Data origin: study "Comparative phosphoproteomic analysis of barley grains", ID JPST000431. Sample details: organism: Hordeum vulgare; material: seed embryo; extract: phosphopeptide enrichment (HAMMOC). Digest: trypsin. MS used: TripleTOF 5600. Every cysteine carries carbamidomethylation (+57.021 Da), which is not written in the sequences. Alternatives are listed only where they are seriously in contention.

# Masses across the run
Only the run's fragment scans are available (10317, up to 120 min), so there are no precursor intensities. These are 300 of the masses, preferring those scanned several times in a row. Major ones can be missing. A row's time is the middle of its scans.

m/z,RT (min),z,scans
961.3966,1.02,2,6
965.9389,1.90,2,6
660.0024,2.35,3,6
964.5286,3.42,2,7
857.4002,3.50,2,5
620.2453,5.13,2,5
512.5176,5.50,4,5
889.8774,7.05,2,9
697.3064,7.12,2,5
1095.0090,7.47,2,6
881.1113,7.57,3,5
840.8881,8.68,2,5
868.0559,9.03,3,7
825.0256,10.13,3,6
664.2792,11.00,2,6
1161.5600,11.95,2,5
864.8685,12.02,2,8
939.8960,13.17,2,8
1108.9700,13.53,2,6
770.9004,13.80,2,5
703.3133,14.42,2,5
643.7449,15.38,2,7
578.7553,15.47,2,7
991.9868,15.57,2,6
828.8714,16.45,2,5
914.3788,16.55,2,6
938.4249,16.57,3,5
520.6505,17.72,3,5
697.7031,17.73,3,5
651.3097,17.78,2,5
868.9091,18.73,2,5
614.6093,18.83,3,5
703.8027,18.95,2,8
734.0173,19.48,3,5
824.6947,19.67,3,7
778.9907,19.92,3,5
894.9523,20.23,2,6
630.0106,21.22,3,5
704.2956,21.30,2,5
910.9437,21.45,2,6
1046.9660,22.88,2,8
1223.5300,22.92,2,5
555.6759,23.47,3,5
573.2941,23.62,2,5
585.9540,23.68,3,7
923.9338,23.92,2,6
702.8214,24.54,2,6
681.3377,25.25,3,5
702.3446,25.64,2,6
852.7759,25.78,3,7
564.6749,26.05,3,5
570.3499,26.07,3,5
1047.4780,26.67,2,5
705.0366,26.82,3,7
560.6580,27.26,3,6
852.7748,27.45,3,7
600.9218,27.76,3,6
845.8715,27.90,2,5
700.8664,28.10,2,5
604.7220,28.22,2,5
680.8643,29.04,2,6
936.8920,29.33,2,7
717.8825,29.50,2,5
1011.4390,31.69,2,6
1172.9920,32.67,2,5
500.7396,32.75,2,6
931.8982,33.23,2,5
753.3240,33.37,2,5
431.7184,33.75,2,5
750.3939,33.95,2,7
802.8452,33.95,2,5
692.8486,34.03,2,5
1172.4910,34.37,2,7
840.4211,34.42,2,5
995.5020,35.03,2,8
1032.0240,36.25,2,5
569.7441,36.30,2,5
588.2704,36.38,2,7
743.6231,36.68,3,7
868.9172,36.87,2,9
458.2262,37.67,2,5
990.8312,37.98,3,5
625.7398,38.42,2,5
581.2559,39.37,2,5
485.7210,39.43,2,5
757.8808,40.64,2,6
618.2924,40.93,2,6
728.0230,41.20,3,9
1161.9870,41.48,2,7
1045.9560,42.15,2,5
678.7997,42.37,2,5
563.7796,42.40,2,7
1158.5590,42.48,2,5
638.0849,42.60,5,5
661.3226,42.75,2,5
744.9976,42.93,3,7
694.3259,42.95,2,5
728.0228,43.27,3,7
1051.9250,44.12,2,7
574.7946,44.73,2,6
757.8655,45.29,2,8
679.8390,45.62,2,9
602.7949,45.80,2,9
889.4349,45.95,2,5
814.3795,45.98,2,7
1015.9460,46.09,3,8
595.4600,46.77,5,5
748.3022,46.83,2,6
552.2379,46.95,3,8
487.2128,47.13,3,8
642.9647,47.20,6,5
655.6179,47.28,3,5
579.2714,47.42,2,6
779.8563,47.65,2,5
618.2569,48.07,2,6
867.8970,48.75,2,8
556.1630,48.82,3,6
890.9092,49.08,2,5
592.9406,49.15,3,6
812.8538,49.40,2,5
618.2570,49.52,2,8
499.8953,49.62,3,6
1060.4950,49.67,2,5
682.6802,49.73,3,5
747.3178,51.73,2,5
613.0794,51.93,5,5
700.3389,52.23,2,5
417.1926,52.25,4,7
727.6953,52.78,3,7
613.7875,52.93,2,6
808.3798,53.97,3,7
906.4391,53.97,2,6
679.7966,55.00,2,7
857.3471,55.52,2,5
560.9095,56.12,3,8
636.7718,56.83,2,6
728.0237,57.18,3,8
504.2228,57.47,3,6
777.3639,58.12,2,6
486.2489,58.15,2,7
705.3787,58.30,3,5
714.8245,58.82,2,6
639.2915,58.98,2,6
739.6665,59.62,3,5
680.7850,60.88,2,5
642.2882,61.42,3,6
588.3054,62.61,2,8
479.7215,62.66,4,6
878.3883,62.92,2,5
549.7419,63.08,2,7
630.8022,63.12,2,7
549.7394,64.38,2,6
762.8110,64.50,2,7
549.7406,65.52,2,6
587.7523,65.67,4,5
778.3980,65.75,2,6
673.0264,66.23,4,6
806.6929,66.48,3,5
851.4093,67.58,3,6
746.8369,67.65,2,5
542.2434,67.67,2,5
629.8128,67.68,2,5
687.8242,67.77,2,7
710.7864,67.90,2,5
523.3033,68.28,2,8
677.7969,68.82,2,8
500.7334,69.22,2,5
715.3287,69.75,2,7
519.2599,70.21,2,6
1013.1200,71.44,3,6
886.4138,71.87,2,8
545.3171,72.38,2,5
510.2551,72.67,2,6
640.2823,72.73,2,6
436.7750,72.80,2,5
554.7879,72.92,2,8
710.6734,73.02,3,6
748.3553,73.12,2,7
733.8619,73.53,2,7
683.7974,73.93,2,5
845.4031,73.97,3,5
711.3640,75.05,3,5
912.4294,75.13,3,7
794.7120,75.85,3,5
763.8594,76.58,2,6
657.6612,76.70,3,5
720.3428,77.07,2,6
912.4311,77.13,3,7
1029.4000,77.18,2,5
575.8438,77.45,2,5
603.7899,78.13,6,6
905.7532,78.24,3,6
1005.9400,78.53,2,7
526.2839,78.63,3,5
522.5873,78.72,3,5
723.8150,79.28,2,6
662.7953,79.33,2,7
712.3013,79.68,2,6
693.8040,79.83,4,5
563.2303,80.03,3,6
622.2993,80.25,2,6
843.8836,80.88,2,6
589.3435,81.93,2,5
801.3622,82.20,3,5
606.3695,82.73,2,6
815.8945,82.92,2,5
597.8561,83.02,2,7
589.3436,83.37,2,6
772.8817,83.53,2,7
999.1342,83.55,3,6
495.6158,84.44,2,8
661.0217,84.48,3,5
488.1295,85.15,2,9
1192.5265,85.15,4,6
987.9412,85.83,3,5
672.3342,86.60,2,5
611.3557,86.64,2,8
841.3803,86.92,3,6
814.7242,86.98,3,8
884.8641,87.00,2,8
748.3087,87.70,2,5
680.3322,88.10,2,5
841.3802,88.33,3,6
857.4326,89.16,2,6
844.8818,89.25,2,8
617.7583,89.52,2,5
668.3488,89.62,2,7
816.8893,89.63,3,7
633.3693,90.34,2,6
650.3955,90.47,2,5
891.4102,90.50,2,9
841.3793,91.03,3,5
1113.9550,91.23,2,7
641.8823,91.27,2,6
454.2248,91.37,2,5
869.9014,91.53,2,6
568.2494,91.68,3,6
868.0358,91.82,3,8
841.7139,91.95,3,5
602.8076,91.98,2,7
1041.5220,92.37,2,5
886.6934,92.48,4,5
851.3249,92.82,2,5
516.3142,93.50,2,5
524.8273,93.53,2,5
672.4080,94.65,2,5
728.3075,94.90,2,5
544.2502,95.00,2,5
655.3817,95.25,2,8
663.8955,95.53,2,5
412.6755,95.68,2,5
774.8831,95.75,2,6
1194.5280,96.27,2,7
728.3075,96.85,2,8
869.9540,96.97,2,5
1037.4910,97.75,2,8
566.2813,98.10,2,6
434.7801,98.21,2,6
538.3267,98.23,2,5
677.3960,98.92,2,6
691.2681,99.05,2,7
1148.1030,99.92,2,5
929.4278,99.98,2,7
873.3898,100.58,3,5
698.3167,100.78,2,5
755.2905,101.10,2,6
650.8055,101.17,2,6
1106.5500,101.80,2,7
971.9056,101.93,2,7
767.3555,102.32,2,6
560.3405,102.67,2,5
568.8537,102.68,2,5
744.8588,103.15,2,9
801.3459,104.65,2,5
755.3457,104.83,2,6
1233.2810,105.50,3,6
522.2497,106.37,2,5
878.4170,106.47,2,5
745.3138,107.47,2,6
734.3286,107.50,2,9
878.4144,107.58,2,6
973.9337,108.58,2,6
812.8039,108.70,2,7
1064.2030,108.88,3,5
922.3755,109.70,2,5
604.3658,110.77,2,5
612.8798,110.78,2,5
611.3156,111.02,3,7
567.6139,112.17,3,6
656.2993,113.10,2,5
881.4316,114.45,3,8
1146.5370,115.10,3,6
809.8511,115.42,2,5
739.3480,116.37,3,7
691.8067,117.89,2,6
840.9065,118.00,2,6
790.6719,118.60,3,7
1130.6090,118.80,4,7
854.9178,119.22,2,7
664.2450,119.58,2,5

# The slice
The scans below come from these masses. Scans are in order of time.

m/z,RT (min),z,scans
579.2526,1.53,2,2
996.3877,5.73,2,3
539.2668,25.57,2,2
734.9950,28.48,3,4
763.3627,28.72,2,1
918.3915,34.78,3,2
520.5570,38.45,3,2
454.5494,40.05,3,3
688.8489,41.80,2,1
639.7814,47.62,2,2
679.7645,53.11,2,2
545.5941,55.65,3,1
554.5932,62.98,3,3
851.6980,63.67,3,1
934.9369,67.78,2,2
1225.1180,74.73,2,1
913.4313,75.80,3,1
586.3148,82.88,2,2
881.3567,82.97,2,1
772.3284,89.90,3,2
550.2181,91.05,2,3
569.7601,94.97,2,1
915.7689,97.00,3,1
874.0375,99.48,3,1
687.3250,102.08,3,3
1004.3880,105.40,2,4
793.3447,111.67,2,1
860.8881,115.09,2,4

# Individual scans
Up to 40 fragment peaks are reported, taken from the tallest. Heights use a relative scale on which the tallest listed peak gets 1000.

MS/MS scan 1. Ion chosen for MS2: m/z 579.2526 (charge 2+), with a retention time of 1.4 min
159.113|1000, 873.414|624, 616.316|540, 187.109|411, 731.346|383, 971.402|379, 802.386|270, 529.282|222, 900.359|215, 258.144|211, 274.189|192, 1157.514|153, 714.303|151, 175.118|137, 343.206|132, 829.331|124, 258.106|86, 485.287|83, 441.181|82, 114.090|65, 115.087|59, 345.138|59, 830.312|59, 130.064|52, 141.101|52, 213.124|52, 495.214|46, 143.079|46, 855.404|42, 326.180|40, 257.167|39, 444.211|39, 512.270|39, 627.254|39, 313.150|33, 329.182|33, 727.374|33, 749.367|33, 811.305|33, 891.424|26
Peptide call: SVAADSWS[Phospho]VR
ID confidence: confident
Annotated peaks: 159.113 [a2], 175.118 [y1], 187.109 [b2], 258.144 [b3], 274.189 [y2], 329.182 [b4], 343.206 [y3-H3PO4], 441.181 [y3], 444.211 [b5], 529.282 [y4-H3PO4], 616.316 [y5-H3PO4], 627.254 [y4], 714.303 [y5], 731.346 [y6-H3PO4], 802.386 [y7-H3PO4], 811.305 [y6-H2O], 829.331 [y6], 873.414 [y8-H3PO4], 900.359 [y7], 971.402 [y8]

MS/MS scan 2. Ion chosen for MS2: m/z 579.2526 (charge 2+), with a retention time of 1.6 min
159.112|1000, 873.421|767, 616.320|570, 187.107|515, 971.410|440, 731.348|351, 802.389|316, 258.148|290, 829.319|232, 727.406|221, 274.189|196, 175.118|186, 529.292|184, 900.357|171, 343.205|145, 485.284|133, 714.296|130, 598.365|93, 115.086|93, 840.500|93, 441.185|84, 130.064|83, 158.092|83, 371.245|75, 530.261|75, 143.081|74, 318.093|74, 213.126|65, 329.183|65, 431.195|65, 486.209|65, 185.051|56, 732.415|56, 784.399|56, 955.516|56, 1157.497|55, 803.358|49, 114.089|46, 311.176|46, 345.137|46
The same precursor as scan 1 and at about the same time. The peaks in common include scan 1's b4, y1, y2, y3, y5, y6, y7 and y8.
Peptide call: SVAADSWS[Phospho]VR
ID confidence: confident
Annotated peaks: 115.086 [internal AA-CO], 143.081 [internal AA], 158.092 [y1-NH3], 159.112 [a2], 175.118 [y1], 187.107 [b2], 258.148 [b3], 274.189 [y2], 311.176 [b4-H2O], 329.183 [b4], 343.205 [y3-H3PO4], 345.137 [internal AADS], 441.185 [y3], 486.209 [y8++], 529.292 [y4-H3PO4], 530.261 [precursor-H3PO4++], 616.320 [y5-H3PO4], 714.296 [y5], 731.348 [y6-H3PO4], 802.389 [y7-H3PO4], 829.319 [y6], 873.421 [y8-H3PO4], 900.357 [y7], 971.410 [y8], 1157.497 [precursor]

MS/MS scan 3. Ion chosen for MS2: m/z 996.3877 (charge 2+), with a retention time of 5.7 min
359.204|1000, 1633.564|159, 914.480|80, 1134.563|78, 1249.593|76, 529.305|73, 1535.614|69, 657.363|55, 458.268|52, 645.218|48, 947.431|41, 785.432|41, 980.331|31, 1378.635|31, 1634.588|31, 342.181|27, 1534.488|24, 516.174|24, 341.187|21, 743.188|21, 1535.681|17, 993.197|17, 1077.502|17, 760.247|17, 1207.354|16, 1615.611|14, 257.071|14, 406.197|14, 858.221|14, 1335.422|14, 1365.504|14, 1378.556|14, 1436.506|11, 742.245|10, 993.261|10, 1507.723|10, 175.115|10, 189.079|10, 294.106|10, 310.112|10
Peptide call: GMES[Phospho]EEDGYEQQAVPSR
ID confidence: confident
Annotated peaks: 341.187 [y3-H2O], 342.181 [y3-NH3], 359.204 [y3], 458.268 [y4], 516.174 [b5-H3PO4], 529.305 [y5], 645.218 [b6-H3PO4], 657.363 [y6], 743.188 [b6], 760.247 [b7-H3PO4], 785.432 [y7], 858.221 [b7], 914.480 [y8], 980.331 [b9-H3PO4], 1134.563 [y10], 1207.354 [b10], 1249.593 [y11], 1335.422 [b11], 1365.504 [b12-H3PO4], 1378.635 [y12], 1436.506 [b13-H3PO4], 1534.488 [b13], 1535.614 [b14-H3PO4], 1633.564 [b14]

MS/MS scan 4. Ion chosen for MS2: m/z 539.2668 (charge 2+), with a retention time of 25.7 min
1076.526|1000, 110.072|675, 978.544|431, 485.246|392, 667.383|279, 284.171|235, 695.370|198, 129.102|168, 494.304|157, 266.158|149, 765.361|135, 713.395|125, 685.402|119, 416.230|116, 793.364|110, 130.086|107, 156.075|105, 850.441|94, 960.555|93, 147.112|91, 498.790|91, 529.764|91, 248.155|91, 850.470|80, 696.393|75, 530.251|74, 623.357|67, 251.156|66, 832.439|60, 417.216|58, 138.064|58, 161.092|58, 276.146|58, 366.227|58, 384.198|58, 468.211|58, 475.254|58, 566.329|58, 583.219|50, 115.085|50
Peptide call: TSARS[Phospho]PLHK selected as M+1
ID confidence: probable
Annotated peaks: 110.072 [Imm-H], 129.102 [y1-H2O], 130.086 [y1-NH3], 147.112 [y1], 161.092 [a2], 266.158 [y2-H2O], 284.171 [y2], 416.230 [b4], 485.246 [b5-H3PO4], 494.304 [y4], 529.764 [precursor-H2O++], 530.251 [precursor-NH3++], 583.219 [b5], 765.361 [a7], 793.364 [b7], 832.439 [b8-H3PO4], 1076.526 [precursor]

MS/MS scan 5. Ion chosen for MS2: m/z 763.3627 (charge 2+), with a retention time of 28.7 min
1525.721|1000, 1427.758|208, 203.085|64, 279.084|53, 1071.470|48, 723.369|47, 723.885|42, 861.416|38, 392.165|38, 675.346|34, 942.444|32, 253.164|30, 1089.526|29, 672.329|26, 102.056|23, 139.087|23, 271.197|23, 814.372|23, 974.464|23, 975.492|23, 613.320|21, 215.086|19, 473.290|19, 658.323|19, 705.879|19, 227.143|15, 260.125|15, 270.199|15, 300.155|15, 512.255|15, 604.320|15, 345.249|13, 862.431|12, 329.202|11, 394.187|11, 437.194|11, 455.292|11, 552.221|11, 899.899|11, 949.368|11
Peptide call: LRS[Phospho]DLGEAMQGIR
ID confidence: probable
Annotated peaks: 102.056 [Imm-E], 253.164 [b2-NH3], 394.187 [y7-NH3++], 437.194 [b3], 473.290 [y4], 552.221 [b4], 604.320 [y5], 658.323 [y6-NH3], 861.416 [y8], 1089.526 [y10], 1525.721 [precursor]

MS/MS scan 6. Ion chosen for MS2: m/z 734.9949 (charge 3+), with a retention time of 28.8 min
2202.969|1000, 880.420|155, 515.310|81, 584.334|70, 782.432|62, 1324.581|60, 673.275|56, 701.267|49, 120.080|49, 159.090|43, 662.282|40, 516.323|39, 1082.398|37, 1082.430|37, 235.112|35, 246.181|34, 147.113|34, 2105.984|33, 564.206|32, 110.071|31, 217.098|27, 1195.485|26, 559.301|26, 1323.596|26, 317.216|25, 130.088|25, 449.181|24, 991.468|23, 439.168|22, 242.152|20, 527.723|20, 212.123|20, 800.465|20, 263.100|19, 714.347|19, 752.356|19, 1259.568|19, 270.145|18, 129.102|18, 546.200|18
Peptide call: FDWDHPM[Oxidation]HLQPTS[Phospho]PTAVK
ID confidence: probable
Annotated peaks: 110.071 [Imm-H], 120.080 [Imm-F], 129.102 [y1-H2O], 130.088 [y1-NH3], 147.113 [y1], 159.090 [Imm-W], 235.112 [a2], 246.181 [y2], 263.100 [b2], 270.145 [internal PTA], 317.216 [y3], 449.181 [b3], 515.310 [y5], 546.200 [b4-H2O], 564.206 [b4], 584.334 [y6-H3PO4], 662.282 [b10++], 673.275 [a5], 701.267 [b5], 782.432 [y8-H3PO4], 880.420 [y8], 991.468 [y9-NH3], 1082.430 [b8], 1195.485 [b9], 2202.969 [precursor]

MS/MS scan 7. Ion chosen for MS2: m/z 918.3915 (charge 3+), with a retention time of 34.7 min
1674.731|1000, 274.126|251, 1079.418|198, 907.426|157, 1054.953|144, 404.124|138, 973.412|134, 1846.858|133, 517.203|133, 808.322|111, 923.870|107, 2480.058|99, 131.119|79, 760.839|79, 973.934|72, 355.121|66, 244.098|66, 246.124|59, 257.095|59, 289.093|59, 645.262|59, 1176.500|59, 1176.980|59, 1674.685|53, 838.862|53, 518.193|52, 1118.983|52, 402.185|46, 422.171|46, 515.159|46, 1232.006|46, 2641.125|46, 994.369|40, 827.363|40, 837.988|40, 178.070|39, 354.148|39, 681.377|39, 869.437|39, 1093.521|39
Peptide call: ICQDQYVGDPGPICRPWECCDK
ID confidence: confident
Annotated peaks: 246.124 [a2], 274.126 [b2], 402.185 [b3], 404.124 [internal CQD], 422.171 [y3], 517.203 [b4], 645.262 [b5], 760.839 [y11++], 808.322 [b6], 923.870 [y15++], 973.412 [y16++], 994.369 [y7], 1054.953 [y17++], 1118.983 [y18++], 1176.500 [b10], 1232.006 [y20-NH3++], 1674.731 [y13], 2480.058 [y20]

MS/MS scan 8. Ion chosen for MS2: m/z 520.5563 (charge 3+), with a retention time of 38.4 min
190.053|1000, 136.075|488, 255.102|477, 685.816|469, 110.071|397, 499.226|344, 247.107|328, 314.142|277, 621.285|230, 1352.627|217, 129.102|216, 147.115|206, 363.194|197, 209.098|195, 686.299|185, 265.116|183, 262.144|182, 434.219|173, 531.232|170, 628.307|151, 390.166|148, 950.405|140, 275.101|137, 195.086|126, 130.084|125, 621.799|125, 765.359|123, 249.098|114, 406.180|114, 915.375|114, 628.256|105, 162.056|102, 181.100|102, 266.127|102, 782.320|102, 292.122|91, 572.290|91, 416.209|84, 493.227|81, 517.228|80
Peptide call: [Acetyl]-M[Oxidation]EYQGQHGHATDK
ID confidence: confident
Annotated peaks: 110.071 [Imm-H], 129.102 [y1-H2O], 130.084 [y1-NH3], 136.075 [Imm-Y], 147.115 [y1], 162.056 [a1], 190.053 [b1], 262.144 [y2], 266.127 [internal QH], 363.194 [y3], 416.209 [y4-H2O], 434.219 [y4], 499.226 [precursor-CH4SO+++], 531.232 [y10-NH3++], 621.285 [y11++], 628.307 [y6], 685.816 [y12++], 765.359 [y7]

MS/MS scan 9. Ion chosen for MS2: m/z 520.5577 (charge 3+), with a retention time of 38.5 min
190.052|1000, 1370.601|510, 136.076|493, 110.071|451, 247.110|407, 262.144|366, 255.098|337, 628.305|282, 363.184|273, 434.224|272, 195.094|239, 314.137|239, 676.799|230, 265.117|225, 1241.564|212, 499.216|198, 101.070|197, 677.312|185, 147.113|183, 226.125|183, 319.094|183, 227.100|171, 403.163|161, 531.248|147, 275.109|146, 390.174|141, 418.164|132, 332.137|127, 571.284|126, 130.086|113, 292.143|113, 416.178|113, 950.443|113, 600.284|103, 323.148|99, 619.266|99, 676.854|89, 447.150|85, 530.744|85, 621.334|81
The same precursor as scan 8 and at about the same time. Recurring here: that scan's b1, y1, y2, y3, y4 and y6.
Peptide call: [Acetyl]-M[Oxidation]EYQGQHGHATDK
ID confidence: confident
Annotated peaks: 101.070 [Imm-Q], 110.071 [Imm-H], 130.086 [y1-NH3], 136.076 [Imm-Y], 147.113 [y1], 190.052 [b1], 255.098 [b2-CH4SO], 262.144 [y2], 319.094 [b2], 323.148 [internal GQH], 363.184 [y3], 434.224 [y4], 530.744 [y10-H2O++], 531.248 [y10-NH3++], 571.284 [y5], 628.305 [y6], 676.799 [y12-H2O++], 950.443 [y9], 1241.564 [y11], 1370.601 [y12]

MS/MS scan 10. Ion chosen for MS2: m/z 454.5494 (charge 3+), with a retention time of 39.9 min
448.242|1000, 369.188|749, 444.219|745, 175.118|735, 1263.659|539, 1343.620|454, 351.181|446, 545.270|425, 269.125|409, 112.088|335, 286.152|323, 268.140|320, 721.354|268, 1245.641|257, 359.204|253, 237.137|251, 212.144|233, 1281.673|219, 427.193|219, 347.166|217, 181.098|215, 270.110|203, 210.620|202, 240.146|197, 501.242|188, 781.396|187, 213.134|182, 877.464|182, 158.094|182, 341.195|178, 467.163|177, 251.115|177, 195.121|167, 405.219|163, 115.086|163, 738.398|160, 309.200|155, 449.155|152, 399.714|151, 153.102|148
Peptide call: ERT[Phospho]PPRTPGDR
ID confidence: confident
Annotated peaks: 112.088 [Imm-R-NH3], 158.094 [y1-NH3], 175.118 [y1], 268.140 [b2-H2O], 269.125 [b2-NH3], 270.110 [internal PGD], 286.152 [b2], 347.166 [y3], 369.188 [b3-H3PO4], 399.714 [y7++], 427.193 [y4-NH3], 444.219 [y4], 448.242 [y8++], 449.155 [b3-H2O], 467.163 [b3], 545.270 [y5], 781.396 [y7-NH3], 877.464 [y8-H2O]

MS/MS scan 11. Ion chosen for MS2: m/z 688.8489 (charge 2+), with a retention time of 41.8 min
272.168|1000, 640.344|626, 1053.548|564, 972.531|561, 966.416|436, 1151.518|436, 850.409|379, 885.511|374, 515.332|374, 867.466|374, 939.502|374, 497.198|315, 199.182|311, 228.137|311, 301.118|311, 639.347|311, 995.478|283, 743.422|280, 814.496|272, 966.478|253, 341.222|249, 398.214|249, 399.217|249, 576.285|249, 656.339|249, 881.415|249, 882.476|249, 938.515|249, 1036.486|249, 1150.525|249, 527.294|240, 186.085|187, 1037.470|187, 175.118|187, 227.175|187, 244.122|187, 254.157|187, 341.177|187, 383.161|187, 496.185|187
Peptide call: LLNADLQIGS[Phospho]PR
ID confidence: possible
Not ruled out: LLNADIQIGS[Phospho]PR (possible)
Annotated peaks for the first candidate: 175.118 [y1], 199.182 [a2], 227.175 [b2], 272.168 [y2], 341.222 [b3], 398.214 [y4-H3PO4], 496.185 [y4], 639.347 [y6-H3PO4], 850.409 [y7], 867.466 [y8-H3PO4], 938.515 [b9], 1036.486 [y9], 1150.525 [y10]

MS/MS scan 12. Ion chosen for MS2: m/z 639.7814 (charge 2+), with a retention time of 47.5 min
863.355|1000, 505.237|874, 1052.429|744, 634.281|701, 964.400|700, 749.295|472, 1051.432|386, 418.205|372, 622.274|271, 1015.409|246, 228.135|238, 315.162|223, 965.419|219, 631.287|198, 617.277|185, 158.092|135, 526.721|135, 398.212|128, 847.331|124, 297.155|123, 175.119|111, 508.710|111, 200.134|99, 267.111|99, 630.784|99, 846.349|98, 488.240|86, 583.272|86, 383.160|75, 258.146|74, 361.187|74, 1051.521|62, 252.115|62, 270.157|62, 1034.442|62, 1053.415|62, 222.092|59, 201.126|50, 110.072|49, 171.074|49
Peptide call: GGLSTNDESGGER
ID confidence: confident
Annotated peaks: 158.092 [y1-NH3], 175.119 [y1], 201.126 [internal LS], 228.135 [b3], 258.146 [internal GLS], 297.155 [b4-H2O], 361.187 [y3], 418.205 [y4], 505.237 [y5], 630.784 [precursor-H2O++], 634.281 [y6], 863.355 [y8], 964.400 [y9], 1051.432 [y10]

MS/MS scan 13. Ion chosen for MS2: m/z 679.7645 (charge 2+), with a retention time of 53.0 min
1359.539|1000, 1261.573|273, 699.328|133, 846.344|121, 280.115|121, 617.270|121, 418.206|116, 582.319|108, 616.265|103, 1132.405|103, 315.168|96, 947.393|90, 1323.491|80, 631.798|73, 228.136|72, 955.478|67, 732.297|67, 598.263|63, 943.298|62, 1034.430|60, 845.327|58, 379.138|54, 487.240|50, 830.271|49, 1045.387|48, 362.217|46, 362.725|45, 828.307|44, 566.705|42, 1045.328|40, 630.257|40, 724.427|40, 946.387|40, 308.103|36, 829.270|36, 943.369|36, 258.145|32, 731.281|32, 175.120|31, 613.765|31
Compared with scan 12, the neutral mass is about 79.97 Da heavier. The peaks in common include that scan's b3, y1 and y4.
Peptide call: GGLSTNDES[Phospho]GGER
ID confidence: confident
Annotated peaks: 175.120 [y1], 228.136 [b3], 315.168 [b4], 418.206 [y4], 616.265 [y6-H3PO4], 829.270 [y7], 946.387 [y9-H3PO4]

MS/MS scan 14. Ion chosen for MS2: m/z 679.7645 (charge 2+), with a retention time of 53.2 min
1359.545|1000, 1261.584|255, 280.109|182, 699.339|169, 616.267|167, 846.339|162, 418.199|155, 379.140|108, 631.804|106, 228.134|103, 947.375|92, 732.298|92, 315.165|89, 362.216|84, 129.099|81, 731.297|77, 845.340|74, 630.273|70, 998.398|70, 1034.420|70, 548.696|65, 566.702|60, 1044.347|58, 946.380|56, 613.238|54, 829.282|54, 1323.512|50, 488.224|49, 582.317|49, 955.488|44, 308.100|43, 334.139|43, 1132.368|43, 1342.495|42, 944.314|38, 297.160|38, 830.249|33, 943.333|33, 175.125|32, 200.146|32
Same precursor as scan 13 and at about the same time. The peaks in common include that scan's b3, b4, y4 and y7.
Peptide call: GGLSTNDES[Phospho]GGER
ID confidence: confident
Annotated peaks: 228.134 [b3], 297.160 [b4-H2O], 315.165 [b4], 418.199 [y4], 616.267 [y6-H3PO4], 731.297 [y7-H3PO4], 829.282 [y7], 845.340 [y8-H3PO4], 943.333 [y8], 946.380 [y9-H3PO4], 1044.347 [y9]

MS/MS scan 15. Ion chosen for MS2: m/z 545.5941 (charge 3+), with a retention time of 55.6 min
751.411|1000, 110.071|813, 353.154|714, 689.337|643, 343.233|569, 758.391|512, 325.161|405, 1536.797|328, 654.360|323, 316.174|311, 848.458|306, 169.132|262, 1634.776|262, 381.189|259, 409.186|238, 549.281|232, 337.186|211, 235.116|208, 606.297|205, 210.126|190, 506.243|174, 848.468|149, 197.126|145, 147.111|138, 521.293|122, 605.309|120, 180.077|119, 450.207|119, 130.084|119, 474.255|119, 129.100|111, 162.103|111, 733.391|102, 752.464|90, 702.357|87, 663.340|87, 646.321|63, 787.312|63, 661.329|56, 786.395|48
Peptide call: SGAHPVGT[Phospho]PPSSHPVK
ID confidence: confident
Annotated peaks: 110.071 [Imm-H], 147.111 [y1], 169.132 [internal PV-CO], 197.126 [internal PV], 235.116 [internal HP], 325.161 [a4], 343.233 [y3], 353.154 [b4], 450.207 [b5], 506.243 [y9-H2O++], 549.281 [b6], 606.297 [b7], 646.321 [b14-H3PO4++], 654.360 [y6], 689.337 [b8-H3PO4], 733.391 [y7-H2O], 751.411 [y7], 786.395 [b9-H3PO4], 787.312 [b8], 848.458 [y8]

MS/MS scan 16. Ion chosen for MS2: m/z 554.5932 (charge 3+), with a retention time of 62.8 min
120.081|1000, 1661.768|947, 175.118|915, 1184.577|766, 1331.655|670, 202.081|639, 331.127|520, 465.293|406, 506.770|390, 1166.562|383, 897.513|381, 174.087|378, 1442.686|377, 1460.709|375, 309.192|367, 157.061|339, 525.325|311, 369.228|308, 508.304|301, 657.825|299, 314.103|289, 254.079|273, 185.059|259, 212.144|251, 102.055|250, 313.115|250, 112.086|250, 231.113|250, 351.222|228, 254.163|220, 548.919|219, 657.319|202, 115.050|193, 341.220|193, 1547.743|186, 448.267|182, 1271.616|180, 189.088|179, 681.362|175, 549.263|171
Peptide call: NSEFGDDSERPPRR
ID confidence: confident
Annotated peaks: 102.055 [Imm-E], 112.086 [Imm-R-NH3], 120.081 [Imm-F], 174.087 [a2], 175.118 [y1], 185.059 [b2-NH3], 202.081 [b2], 254.163 [internal RP], 313.115 [b3-H2O], 314.103 [b3-NH3], 331.127 [b3], 341.220 [y5++], 506.770 [y8++], 508.304 [y4-NH3], 525.325 [y4], 548.919 [precursor-NH3+++], 657.319 [y11-H2O++], 657.825 [y11-NH3++], 897.513 [y7], 1166.562 [y10-H2O], 1184.577 [y10], 1331.655 [y11], 1442.686 [y12-H2O], 1460.709 [y12], 1547.743 [y13], 1661.768 [precursor]

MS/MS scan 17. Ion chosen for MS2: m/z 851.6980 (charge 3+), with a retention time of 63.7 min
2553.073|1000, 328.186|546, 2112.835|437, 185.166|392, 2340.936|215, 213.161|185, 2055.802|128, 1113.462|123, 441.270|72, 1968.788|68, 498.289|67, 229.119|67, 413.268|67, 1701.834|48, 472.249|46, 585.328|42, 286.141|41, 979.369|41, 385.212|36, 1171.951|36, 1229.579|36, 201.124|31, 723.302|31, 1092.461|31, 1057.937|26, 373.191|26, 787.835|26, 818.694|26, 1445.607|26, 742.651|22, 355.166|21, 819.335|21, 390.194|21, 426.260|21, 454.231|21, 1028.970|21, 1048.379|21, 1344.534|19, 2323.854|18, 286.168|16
Peptide call: VIDLGSSCFETDHLCSY[Phospho]VQSR
ID confidence: confident
Annotated peaks: 185.166 [a2], 201.124 [internal ID-CO], 213.161 [b2], 229.119 [internal ID], 286.141 [internal DLG], 328.186 [b3], 373.191 [y3-NH3], 441.270 [b4], 472.249 [y4-NH3], 498.289 [b5], 585.328 [b6], 723.302 [y11++], 787.835 [y12++], 819.335 [y6], 979.369 [y7], 1048.379 [y17-NH3++], 1092.461 [y8], 1113.462 [y18++], 1344.534 [y10], 1445.607 [y11], 1968.788 [y15], 2055.802 [y16], 2112.835 [y17], 2323.854 [y19-NH3], 2340.936 [y19]

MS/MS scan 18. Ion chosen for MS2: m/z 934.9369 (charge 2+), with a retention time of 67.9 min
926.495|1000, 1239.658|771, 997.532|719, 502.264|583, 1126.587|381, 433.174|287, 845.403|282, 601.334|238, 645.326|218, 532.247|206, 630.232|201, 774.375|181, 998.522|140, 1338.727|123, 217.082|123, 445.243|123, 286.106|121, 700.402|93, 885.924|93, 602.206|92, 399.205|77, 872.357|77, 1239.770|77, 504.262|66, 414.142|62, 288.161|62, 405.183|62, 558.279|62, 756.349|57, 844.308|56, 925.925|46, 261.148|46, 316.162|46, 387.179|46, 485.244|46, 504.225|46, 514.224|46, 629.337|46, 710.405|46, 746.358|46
Peptide call: SES[Phospho]FVLEAPEVVGPSNK
ID confidence: probable
Not ruled out: S[Phospho]ESFVLEAPEVVGPSNK (unlikely)
Annotated peaks for the first candidate: 217.082 [b2], 286.106 [b3-H3PO4], 414.142 [internal S[Phospho]FV], 433.174 [b4-H3PO4], 445.243 [y4], 485.244 [y5-NH3], 502.264 [y5], 532.247 [b5-H3PO4], 601.334 [y6], 645.326 [b6-H3PO4], 700.402 [y7], 774.375 [b7-H3PO4], 845.403 [b8-H3PO4], 872.357 [b7], 925.925 [precursor-H2O++], 926.495 [y9], 997.532 [y10], 1126.587 [y11], 1239.658 [y12], 1338.727 [y13]

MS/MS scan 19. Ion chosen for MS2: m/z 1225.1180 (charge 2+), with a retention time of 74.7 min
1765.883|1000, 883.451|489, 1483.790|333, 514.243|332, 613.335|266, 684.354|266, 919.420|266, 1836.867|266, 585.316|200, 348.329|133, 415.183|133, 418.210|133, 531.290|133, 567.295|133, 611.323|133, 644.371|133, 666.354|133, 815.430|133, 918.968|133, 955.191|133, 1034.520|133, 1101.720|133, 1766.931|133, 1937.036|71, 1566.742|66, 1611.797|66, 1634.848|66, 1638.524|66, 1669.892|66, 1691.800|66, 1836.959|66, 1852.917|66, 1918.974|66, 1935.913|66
Peptide call: DEGLVVAPGQGPEGQTVGNIIAGDR
ID confidence: probable
Annotated peaks: 415.183 [b4], 418.210 [y4], 514.243 [b5], 531.290 [y5], 644.371 [y6], 666.354 [b7-H2O], 684.354 [b7], 815.430 [y8], 883.451 [y18++], 918.968 [y19++], 1611.797 [y16], 1691.800 [b18], 1765.883 [y18], 1918.974 [b20]

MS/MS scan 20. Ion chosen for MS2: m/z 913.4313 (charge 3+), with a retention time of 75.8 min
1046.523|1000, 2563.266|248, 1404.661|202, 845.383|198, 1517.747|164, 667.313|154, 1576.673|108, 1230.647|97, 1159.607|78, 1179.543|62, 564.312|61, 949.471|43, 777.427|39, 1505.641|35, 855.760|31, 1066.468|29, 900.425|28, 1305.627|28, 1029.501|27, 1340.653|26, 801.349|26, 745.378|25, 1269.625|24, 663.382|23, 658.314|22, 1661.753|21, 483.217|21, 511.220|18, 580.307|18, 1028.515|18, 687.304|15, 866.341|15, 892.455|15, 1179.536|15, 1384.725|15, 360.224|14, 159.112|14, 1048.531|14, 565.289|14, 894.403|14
Peptide call: unassigned

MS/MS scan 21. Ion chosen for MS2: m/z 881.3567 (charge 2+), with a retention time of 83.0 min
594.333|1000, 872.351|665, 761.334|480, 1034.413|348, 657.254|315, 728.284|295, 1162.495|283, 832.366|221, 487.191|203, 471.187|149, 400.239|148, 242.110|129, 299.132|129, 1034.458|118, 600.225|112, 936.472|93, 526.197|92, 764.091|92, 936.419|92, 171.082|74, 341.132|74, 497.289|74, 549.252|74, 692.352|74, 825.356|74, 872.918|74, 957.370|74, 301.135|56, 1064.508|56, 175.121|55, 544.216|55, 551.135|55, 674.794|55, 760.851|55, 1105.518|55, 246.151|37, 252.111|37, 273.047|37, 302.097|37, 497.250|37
Peptide call: [Acetyl]-AGAGDGEGAGSES[Phospho]PPPGAR
ID confidence: probable
Not ruled out: [Acetyl]-AGAGDGEGAGS[Phospho]ESPPPGAR (unlikely)
Annotated peaks for the first candidate: 175.121 [y1], 242.110 [b3], 246.151 [y2], 299.132 [b4], 302.097 [internal DGE], 471.187 [b6], 497.289 [y5], 594.333 [y6], 600.225 [b7], 657.254 [b8], 728.284 [b9], 761.334 [y7], 832.366 [precursor-H3PO4++], 872.351 [b11], 936.472 [y10-H3PO4], 1034.413 [y10], 1064.508 [y12-H3PO4], 1162.495 [y12]

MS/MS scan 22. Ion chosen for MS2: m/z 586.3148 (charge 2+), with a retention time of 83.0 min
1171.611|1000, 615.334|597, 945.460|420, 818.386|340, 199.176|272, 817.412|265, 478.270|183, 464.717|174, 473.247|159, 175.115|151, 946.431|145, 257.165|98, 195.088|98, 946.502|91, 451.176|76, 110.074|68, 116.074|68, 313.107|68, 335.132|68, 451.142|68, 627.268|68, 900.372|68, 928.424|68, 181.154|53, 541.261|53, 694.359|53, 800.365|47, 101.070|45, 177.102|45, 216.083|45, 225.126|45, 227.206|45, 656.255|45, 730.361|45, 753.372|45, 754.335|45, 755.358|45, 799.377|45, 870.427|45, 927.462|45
Peptide call: IIQSDHGFVR
ID confidence: probable
Annotated peaks: 101.070 [Imm-Q], 257.165 [y2-NH3], 464.717 [y8-NH3++], 478.270 [y4], 615.334 [y5], 694.359 [b6], 730.361 [y6], 799.377 [y7-H2O], 800.365 [y7-NH3], 928.424 [y8-NH3], 945.460 [y8], 1171.611 [precursor]

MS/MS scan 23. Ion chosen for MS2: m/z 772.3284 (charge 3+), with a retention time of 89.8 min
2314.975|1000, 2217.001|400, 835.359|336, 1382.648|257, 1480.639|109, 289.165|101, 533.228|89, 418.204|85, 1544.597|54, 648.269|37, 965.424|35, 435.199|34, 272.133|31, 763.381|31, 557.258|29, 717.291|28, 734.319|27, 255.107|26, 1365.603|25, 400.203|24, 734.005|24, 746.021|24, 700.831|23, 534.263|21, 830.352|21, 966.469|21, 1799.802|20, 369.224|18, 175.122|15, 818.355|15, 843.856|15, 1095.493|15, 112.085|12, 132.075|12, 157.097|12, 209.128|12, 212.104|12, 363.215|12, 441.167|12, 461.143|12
Peptide call: VGEDRYDPNANRLS[Phospho]DDENR
ID confidence: confident
Annotated peaks: 112.085 [Imm-R-NH3], 157.097 [b2], 175.122 [y1], 272.133 [y2-NH3], 289.165 [y2], 418.204 [y3], 435.199 [internal DRY], 533.228 [y4], 557.258 [b5], 648.269 [y5], 717.291 [y6-H3PO4], 830.352 [y7-H3PO4], 835.359 [b7], 1382.648 [y12-H3PO4], 1480.639 [y12], 1799.802 [b16-H3PO4], 2314.975 [precursor]

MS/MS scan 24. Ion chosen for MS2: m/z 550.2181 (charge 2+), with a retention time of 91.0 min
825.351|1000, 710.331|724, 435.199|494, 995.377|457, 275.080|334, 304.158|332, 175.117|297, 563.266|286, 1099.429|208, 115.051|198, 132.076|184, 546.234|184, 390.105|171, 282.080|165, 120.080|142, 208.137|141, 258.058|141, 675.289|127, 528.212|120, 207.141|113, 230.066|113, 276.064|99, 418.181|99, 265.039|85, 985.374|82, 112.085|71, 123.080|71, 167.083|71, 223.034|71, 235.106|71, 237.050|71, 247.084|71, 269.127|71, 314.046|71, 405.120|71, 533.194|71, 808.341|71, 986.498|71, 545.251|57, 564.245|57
Peptide call: NCDFQMER
ID confidence: confident
Annotated peaks: 112.085 [Imm-R-NH3], 120.080 [Imm-F], 175.117 [y1], 247.084 [a2], 258.058 [b2-NH3], 275.080 [b2], 276.064 [internal CD], 304.158 [y2], 390.105 [b3], 418.181 [y3-NH3], 435.199 [y3], 545.251 [y4-H2O], 546.234 [y4-NH3], 563.266 [y4], 710.331 [y5], 808.341 [y6-NH3], 825.351 [y6], 985.374 [y7], 1099.429 [precursor]

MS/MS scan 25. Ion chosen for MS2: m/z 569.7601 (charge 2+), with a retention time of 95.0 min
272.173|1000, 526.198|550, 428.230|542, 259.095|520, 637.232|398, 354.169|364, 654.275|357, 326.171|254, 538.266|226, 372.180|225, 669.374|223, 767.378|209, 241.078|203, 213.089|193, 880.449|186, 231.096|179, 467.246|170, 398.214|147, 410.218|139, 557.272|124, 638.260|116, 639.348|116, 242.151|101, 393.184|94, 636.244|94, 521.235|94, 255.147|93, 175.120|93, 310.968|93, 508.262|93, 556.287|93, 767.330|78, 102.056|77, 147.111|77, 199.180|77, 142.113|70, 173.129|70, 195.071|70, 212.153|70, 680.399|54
Peptide call: EELLQSS[Phospho]PR
ID confidence: confident
Annotated peaks: 102.056 [a1], 175.120 [y1], 231.096 [a2], 241.078 [b2-H2O], 242.151 [internal LQ], 255.147 [y2-NH3], 259.095 [b2], 272.173 [y2], 354.169 [b3-H2O], 372.180 [b3], 428.230 [y4-H3PO4], 467.246 [b4-H2O], 526.198 [y4], 556.287 [y5-H3PO4], 636.244 [y5-H2O], 637.232 [y5-NH3], 654.275 [y5], 669.374 [y6-H3PO4], 767.330 [y6], 880.449 [y7]

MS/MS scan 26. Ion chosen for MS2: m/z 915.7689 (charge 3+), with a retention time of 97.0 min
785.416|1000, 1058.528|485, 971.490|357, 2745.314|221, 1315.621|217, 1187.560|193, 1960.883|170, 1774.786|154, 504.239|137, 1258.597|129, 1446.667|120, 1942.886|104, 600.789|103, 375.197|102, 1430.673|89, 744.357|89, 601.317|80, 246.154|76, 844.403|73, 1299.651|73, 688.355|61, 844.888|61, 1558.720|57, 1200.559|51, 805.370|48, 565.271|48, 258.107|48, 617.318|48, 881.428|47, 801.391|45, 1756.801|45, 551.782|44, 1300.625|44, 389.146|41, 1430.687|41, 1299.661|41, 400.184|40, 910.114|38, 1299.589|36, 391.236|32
Peptide call: KTT[Phospho]PPPVAGEAAVMGAESWPALEEAR
ID confidence: likely
Not ruled out: KT[Phospho]TPPPVAGEAAVMGAESWPALEEAR (unlikely)
Annotated peaks for the first candidate: 246.154 [y2], 258.107 [internal AGE], 375.197 [y3], 389.146 [internal MGAE], 504.239 [y4], 565.271 [b11++], 600.789 [b12++], 617.318 [y5], 688.355 [y6], 744.357 [b15++], 785.416 [y7], 801.391 [b7], 844.403 [b17++], 971.490 [y8], 1058.528 [y9], 1187.560 [y10], 1200.559 [b12], 1258.597 [y11], 1299.651 [b13], 1315.621 [y12], 1430.673 [b14], 1446.667 [y13], 1558.720 [b16], 1756.801 [b18-H2O], 1774.786 [b18], 1942.886 [b19-H2O], 1960.883 [b19]

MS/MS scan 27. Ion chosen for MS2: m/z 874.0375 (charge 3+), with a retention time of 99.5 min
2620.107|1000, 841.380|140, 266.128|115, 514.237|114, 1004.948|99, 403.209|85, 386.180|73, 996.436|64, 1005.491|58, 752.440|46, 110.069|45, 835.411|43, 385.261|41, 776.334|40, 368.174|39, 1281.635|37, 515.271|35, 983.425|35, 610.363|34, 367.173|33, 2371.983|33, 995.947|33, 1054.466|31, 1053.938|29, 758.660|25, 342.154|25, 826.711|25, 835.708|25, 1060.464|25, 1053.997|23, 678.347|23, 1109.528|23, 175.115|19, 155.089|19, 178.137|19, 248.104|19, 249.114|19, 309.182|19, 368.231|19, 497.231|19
Peptide call: FTHQPTS[Phospho]DDDDEEDRAAPQPLR
ID confidence: possible
Not ruled out: FTHQPT[Phospho]SDDDDEEDRAAPQPLR (unlikely)
Annotated peaks for the first candidate: 110.069 [Imm-H], 175.115 [y1], 249.114 [b4-NH3++], 367.173 [internal THQ], 368.174 [b3-H2O], 368.231 [y3-NH3], 385.261 [y3], 386.180 [b3], 514.237 [b4], 610.363 [y5], 752.440 [y7], 841.380 [precursor-H3PO4+++], 1004.948 [y18-H3PO4++], 1053.938 [y18++], 1281.635 [y11], 2371.983 [y20]

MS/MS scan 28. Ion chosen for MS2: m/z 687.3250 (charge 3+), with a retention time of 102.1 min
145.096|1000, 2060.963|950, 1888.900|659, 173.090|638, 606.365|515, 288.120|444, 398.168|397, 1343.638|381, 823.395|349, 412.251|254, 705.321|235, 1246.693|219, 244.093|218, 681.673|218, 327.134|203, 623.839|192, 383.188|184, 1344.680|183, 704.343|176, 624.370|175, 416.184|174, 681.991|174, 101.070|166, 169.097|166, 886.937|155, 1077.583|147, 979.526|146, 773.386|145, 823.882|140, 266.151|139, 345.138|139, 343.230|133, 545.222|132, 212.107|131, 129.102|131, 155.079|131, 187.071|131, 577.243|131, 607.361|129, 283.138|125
Peptide call: TADGATAEPAVDEKPPS[Phospho]PVK
ID confidence: probable
Annotated peaks: 129.102 [y1-H2O], 145.096 [a2], 155.079 [b2-H2O], 169.097 [internal PA], 173.090 [b2], 187.071 [internal AD], 244.093 [internal ADG], 288.120 [b3], 327.134 [b4-H2O], 343.230 [y3], 345.138 [b4], 398.168 [b5-H2O], 412.251 [y4-H3PO4], 416.184 [b5], 606.365 [y6-H3PO4], 704.343 [y6], 886.937 [y17++], 1077.583 [y10-H3PO4], 1343.638 [y12]

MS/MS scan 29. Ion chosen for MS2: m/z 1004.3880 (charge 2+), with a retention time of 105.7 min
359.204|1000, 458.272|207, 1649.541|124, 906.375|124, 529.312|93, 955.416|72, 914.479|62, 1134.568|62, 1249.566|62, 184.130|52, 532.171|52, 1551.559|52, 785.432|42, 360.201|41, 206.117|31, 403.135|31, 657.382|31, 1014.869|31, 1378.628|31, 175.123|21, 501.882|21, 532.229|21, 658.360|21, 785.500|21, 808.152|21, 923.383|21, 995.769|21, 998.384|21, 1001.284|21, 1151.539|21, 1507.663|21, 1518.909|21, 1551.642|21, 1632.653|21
Compared with scan 3, the neutral mass is about 16.00 Da heavier. The peaks in common include scan 3's y3, y4, y5, y7, y8, y10, y11 and y12. Shifted by that mass: scan 3's b14 to 1649.541.
Peptide call: GM[Oxidation]ES[Phospho]EEDGYEQQAVPSR
ID confidence: confident
Annotated peaks: 359.204 [y3], 403.135 [b4-H3PO4], 458.272 [y4], 529.312 [y5], 532.171 [b5-H3PO4], 785.432 [y7], 914.479 [y8], 1134.568 [y10], 1249.566 [y11], 1378.628 [y12], 1507.663 [y13], 1649.541 [b14]

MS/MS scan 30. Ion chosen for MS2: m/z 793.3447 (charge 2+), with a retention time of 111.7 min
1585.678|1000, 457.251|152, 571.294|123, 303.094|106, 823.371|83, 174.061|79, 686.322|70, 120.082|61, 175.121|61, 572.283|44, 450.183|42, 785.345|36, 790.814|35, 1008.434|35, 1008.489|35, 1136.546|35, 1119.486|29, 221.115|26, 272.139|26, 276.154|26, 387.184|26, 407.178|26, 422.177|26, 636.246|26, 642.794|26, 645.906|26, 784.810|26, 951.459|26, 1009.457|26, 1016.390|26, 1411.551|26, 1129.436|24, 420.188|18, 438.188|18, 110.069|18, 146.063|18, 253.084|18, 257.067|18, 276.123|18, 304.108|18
Peptide call: [Acetyl]-MEFQGQHDNPANR
ID confidence: confident
Annotated peaks: 110.069 [Imm-H], 120.082 [Imm-F], 146.063 [a1], 174.061 [b1], 175.121 [y1], 272.139 [y2-NH3], 422.177 [a3], 457.251 [y4], 571.294 [y5], 686.322 [y6], 823.371 [y7], 1119.486 [y10-NH3], 1129.436 [b9], 1411.551 [b12], 1585.678 [precursor]

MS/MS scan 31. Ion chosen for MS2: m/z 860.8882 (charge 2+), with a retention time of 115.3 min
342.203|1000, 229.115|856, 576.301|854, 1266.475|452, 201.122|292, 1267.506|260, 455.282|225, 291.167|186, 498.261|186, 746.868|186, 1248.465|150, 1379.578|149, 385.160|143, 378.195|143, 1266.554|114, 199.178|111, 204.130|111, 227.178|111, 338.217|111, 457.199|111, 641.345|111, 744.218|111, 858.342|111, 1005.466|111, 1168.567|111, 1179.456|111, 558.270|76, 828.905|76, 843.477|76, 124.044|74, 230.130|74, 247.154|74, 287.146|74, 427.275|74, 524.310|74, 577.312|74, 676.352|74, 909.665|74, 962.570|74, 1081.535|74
Peptide call: VELLSSSM[Oxidation]TT[Phospho]PTSSGK
ID confidence: possible
Not ruled out: VELLSSSM[Oxidation]T[Phospho]TPTSSGK (unlikely); VELLSSS[Phospho]M[Oxidation]TTPTSSGK (unlikely)
Annotated peaks for the first candidate: 201.122 [a2], 204.130 [y2], 229.115 [b2], 291.167 [y3], 342.203 [b3], 378.195 [y4], 455.282 [b4], 524.310 [b5-H2O], 576.301 [y6], 858.342 [y8], 1179.456 [y11], 1248.465 [y12-H2O], 1266.475 [y12], 1379.578 [y13]

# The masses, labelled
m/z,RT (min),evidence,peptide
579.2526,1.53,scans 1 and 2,SVAADSWS[Phospho]VR
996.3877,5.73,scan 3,GMES[Phospho]EEDGYEQQAVPSR
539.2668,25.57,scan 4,TSARS[Phospho]PLHK selected as M+1
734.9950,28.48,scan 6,FDWDHPM[Oxidation]HLQPTS[Phospho]PTAVK
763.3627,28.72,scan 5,LRS[Phospho]DLGEAMQGIR
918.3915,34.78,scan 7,ICQDQYVGDPGPICRPWECCDK
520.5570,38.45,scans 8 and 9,[Acetyl]-M[Oxidation]EYQGQHGHATDK
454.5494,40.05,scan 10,ERT[Phospho]PPRTPGDR
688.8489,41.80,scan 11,LLNADLQIGS[Phospho]PR (I or L uncertain)
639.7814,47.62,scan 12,GGLSTNDESGGER
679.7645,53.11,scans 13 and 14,GGLSTNDES[Phospho]GGER
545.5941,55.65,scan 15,SGAHPVGT[Phospho]PPSSHPVK
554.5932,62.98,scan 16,NSEFGDDSERPPRR
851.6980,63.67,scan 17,VIDLGSSCFETDHLCSY[Phospho]VQSR
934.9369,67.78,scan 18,SES[Phospho]FVLEAPEVVGPSNK (site uncertain)
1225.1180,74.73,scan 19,DEGLVVAPGQGPEGQTVGNIIAGDR
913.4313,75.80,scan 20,unknown
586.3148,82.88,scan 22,IIQSDHGFVR
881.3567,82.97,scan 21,[Acetyl]-AGAGDGEGAGSES[Phospho]PPPGAR (site uncertain)
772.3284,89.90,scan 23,VGEDRYDPNANRLS[Phospho]DDENR
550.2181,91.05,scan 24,NCDFQMER
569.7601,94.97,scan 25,EELLQSS[Phospho]PR
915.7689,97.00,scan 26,KTT[Phospho]PPPVAGEAAVMGAESWPALEEAR (site uncertain)
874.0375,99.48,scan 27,FTHQPTS[Phospho]DDDDEEDRAAPQPLR (site uncertain)
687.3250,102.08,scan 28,TADGATAEPAVDEKPPS[Phospho]PVK
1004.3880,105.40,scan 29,GM[Oxidation]ES[Phospho]EEDGYEQQAVPSR
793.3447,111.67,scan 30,[Acetyl]-MEFQGQHDNPANR
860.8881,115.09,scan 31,VELLSSSM[Oxidation]TT[Phospho]PTSSGK (site uncertain)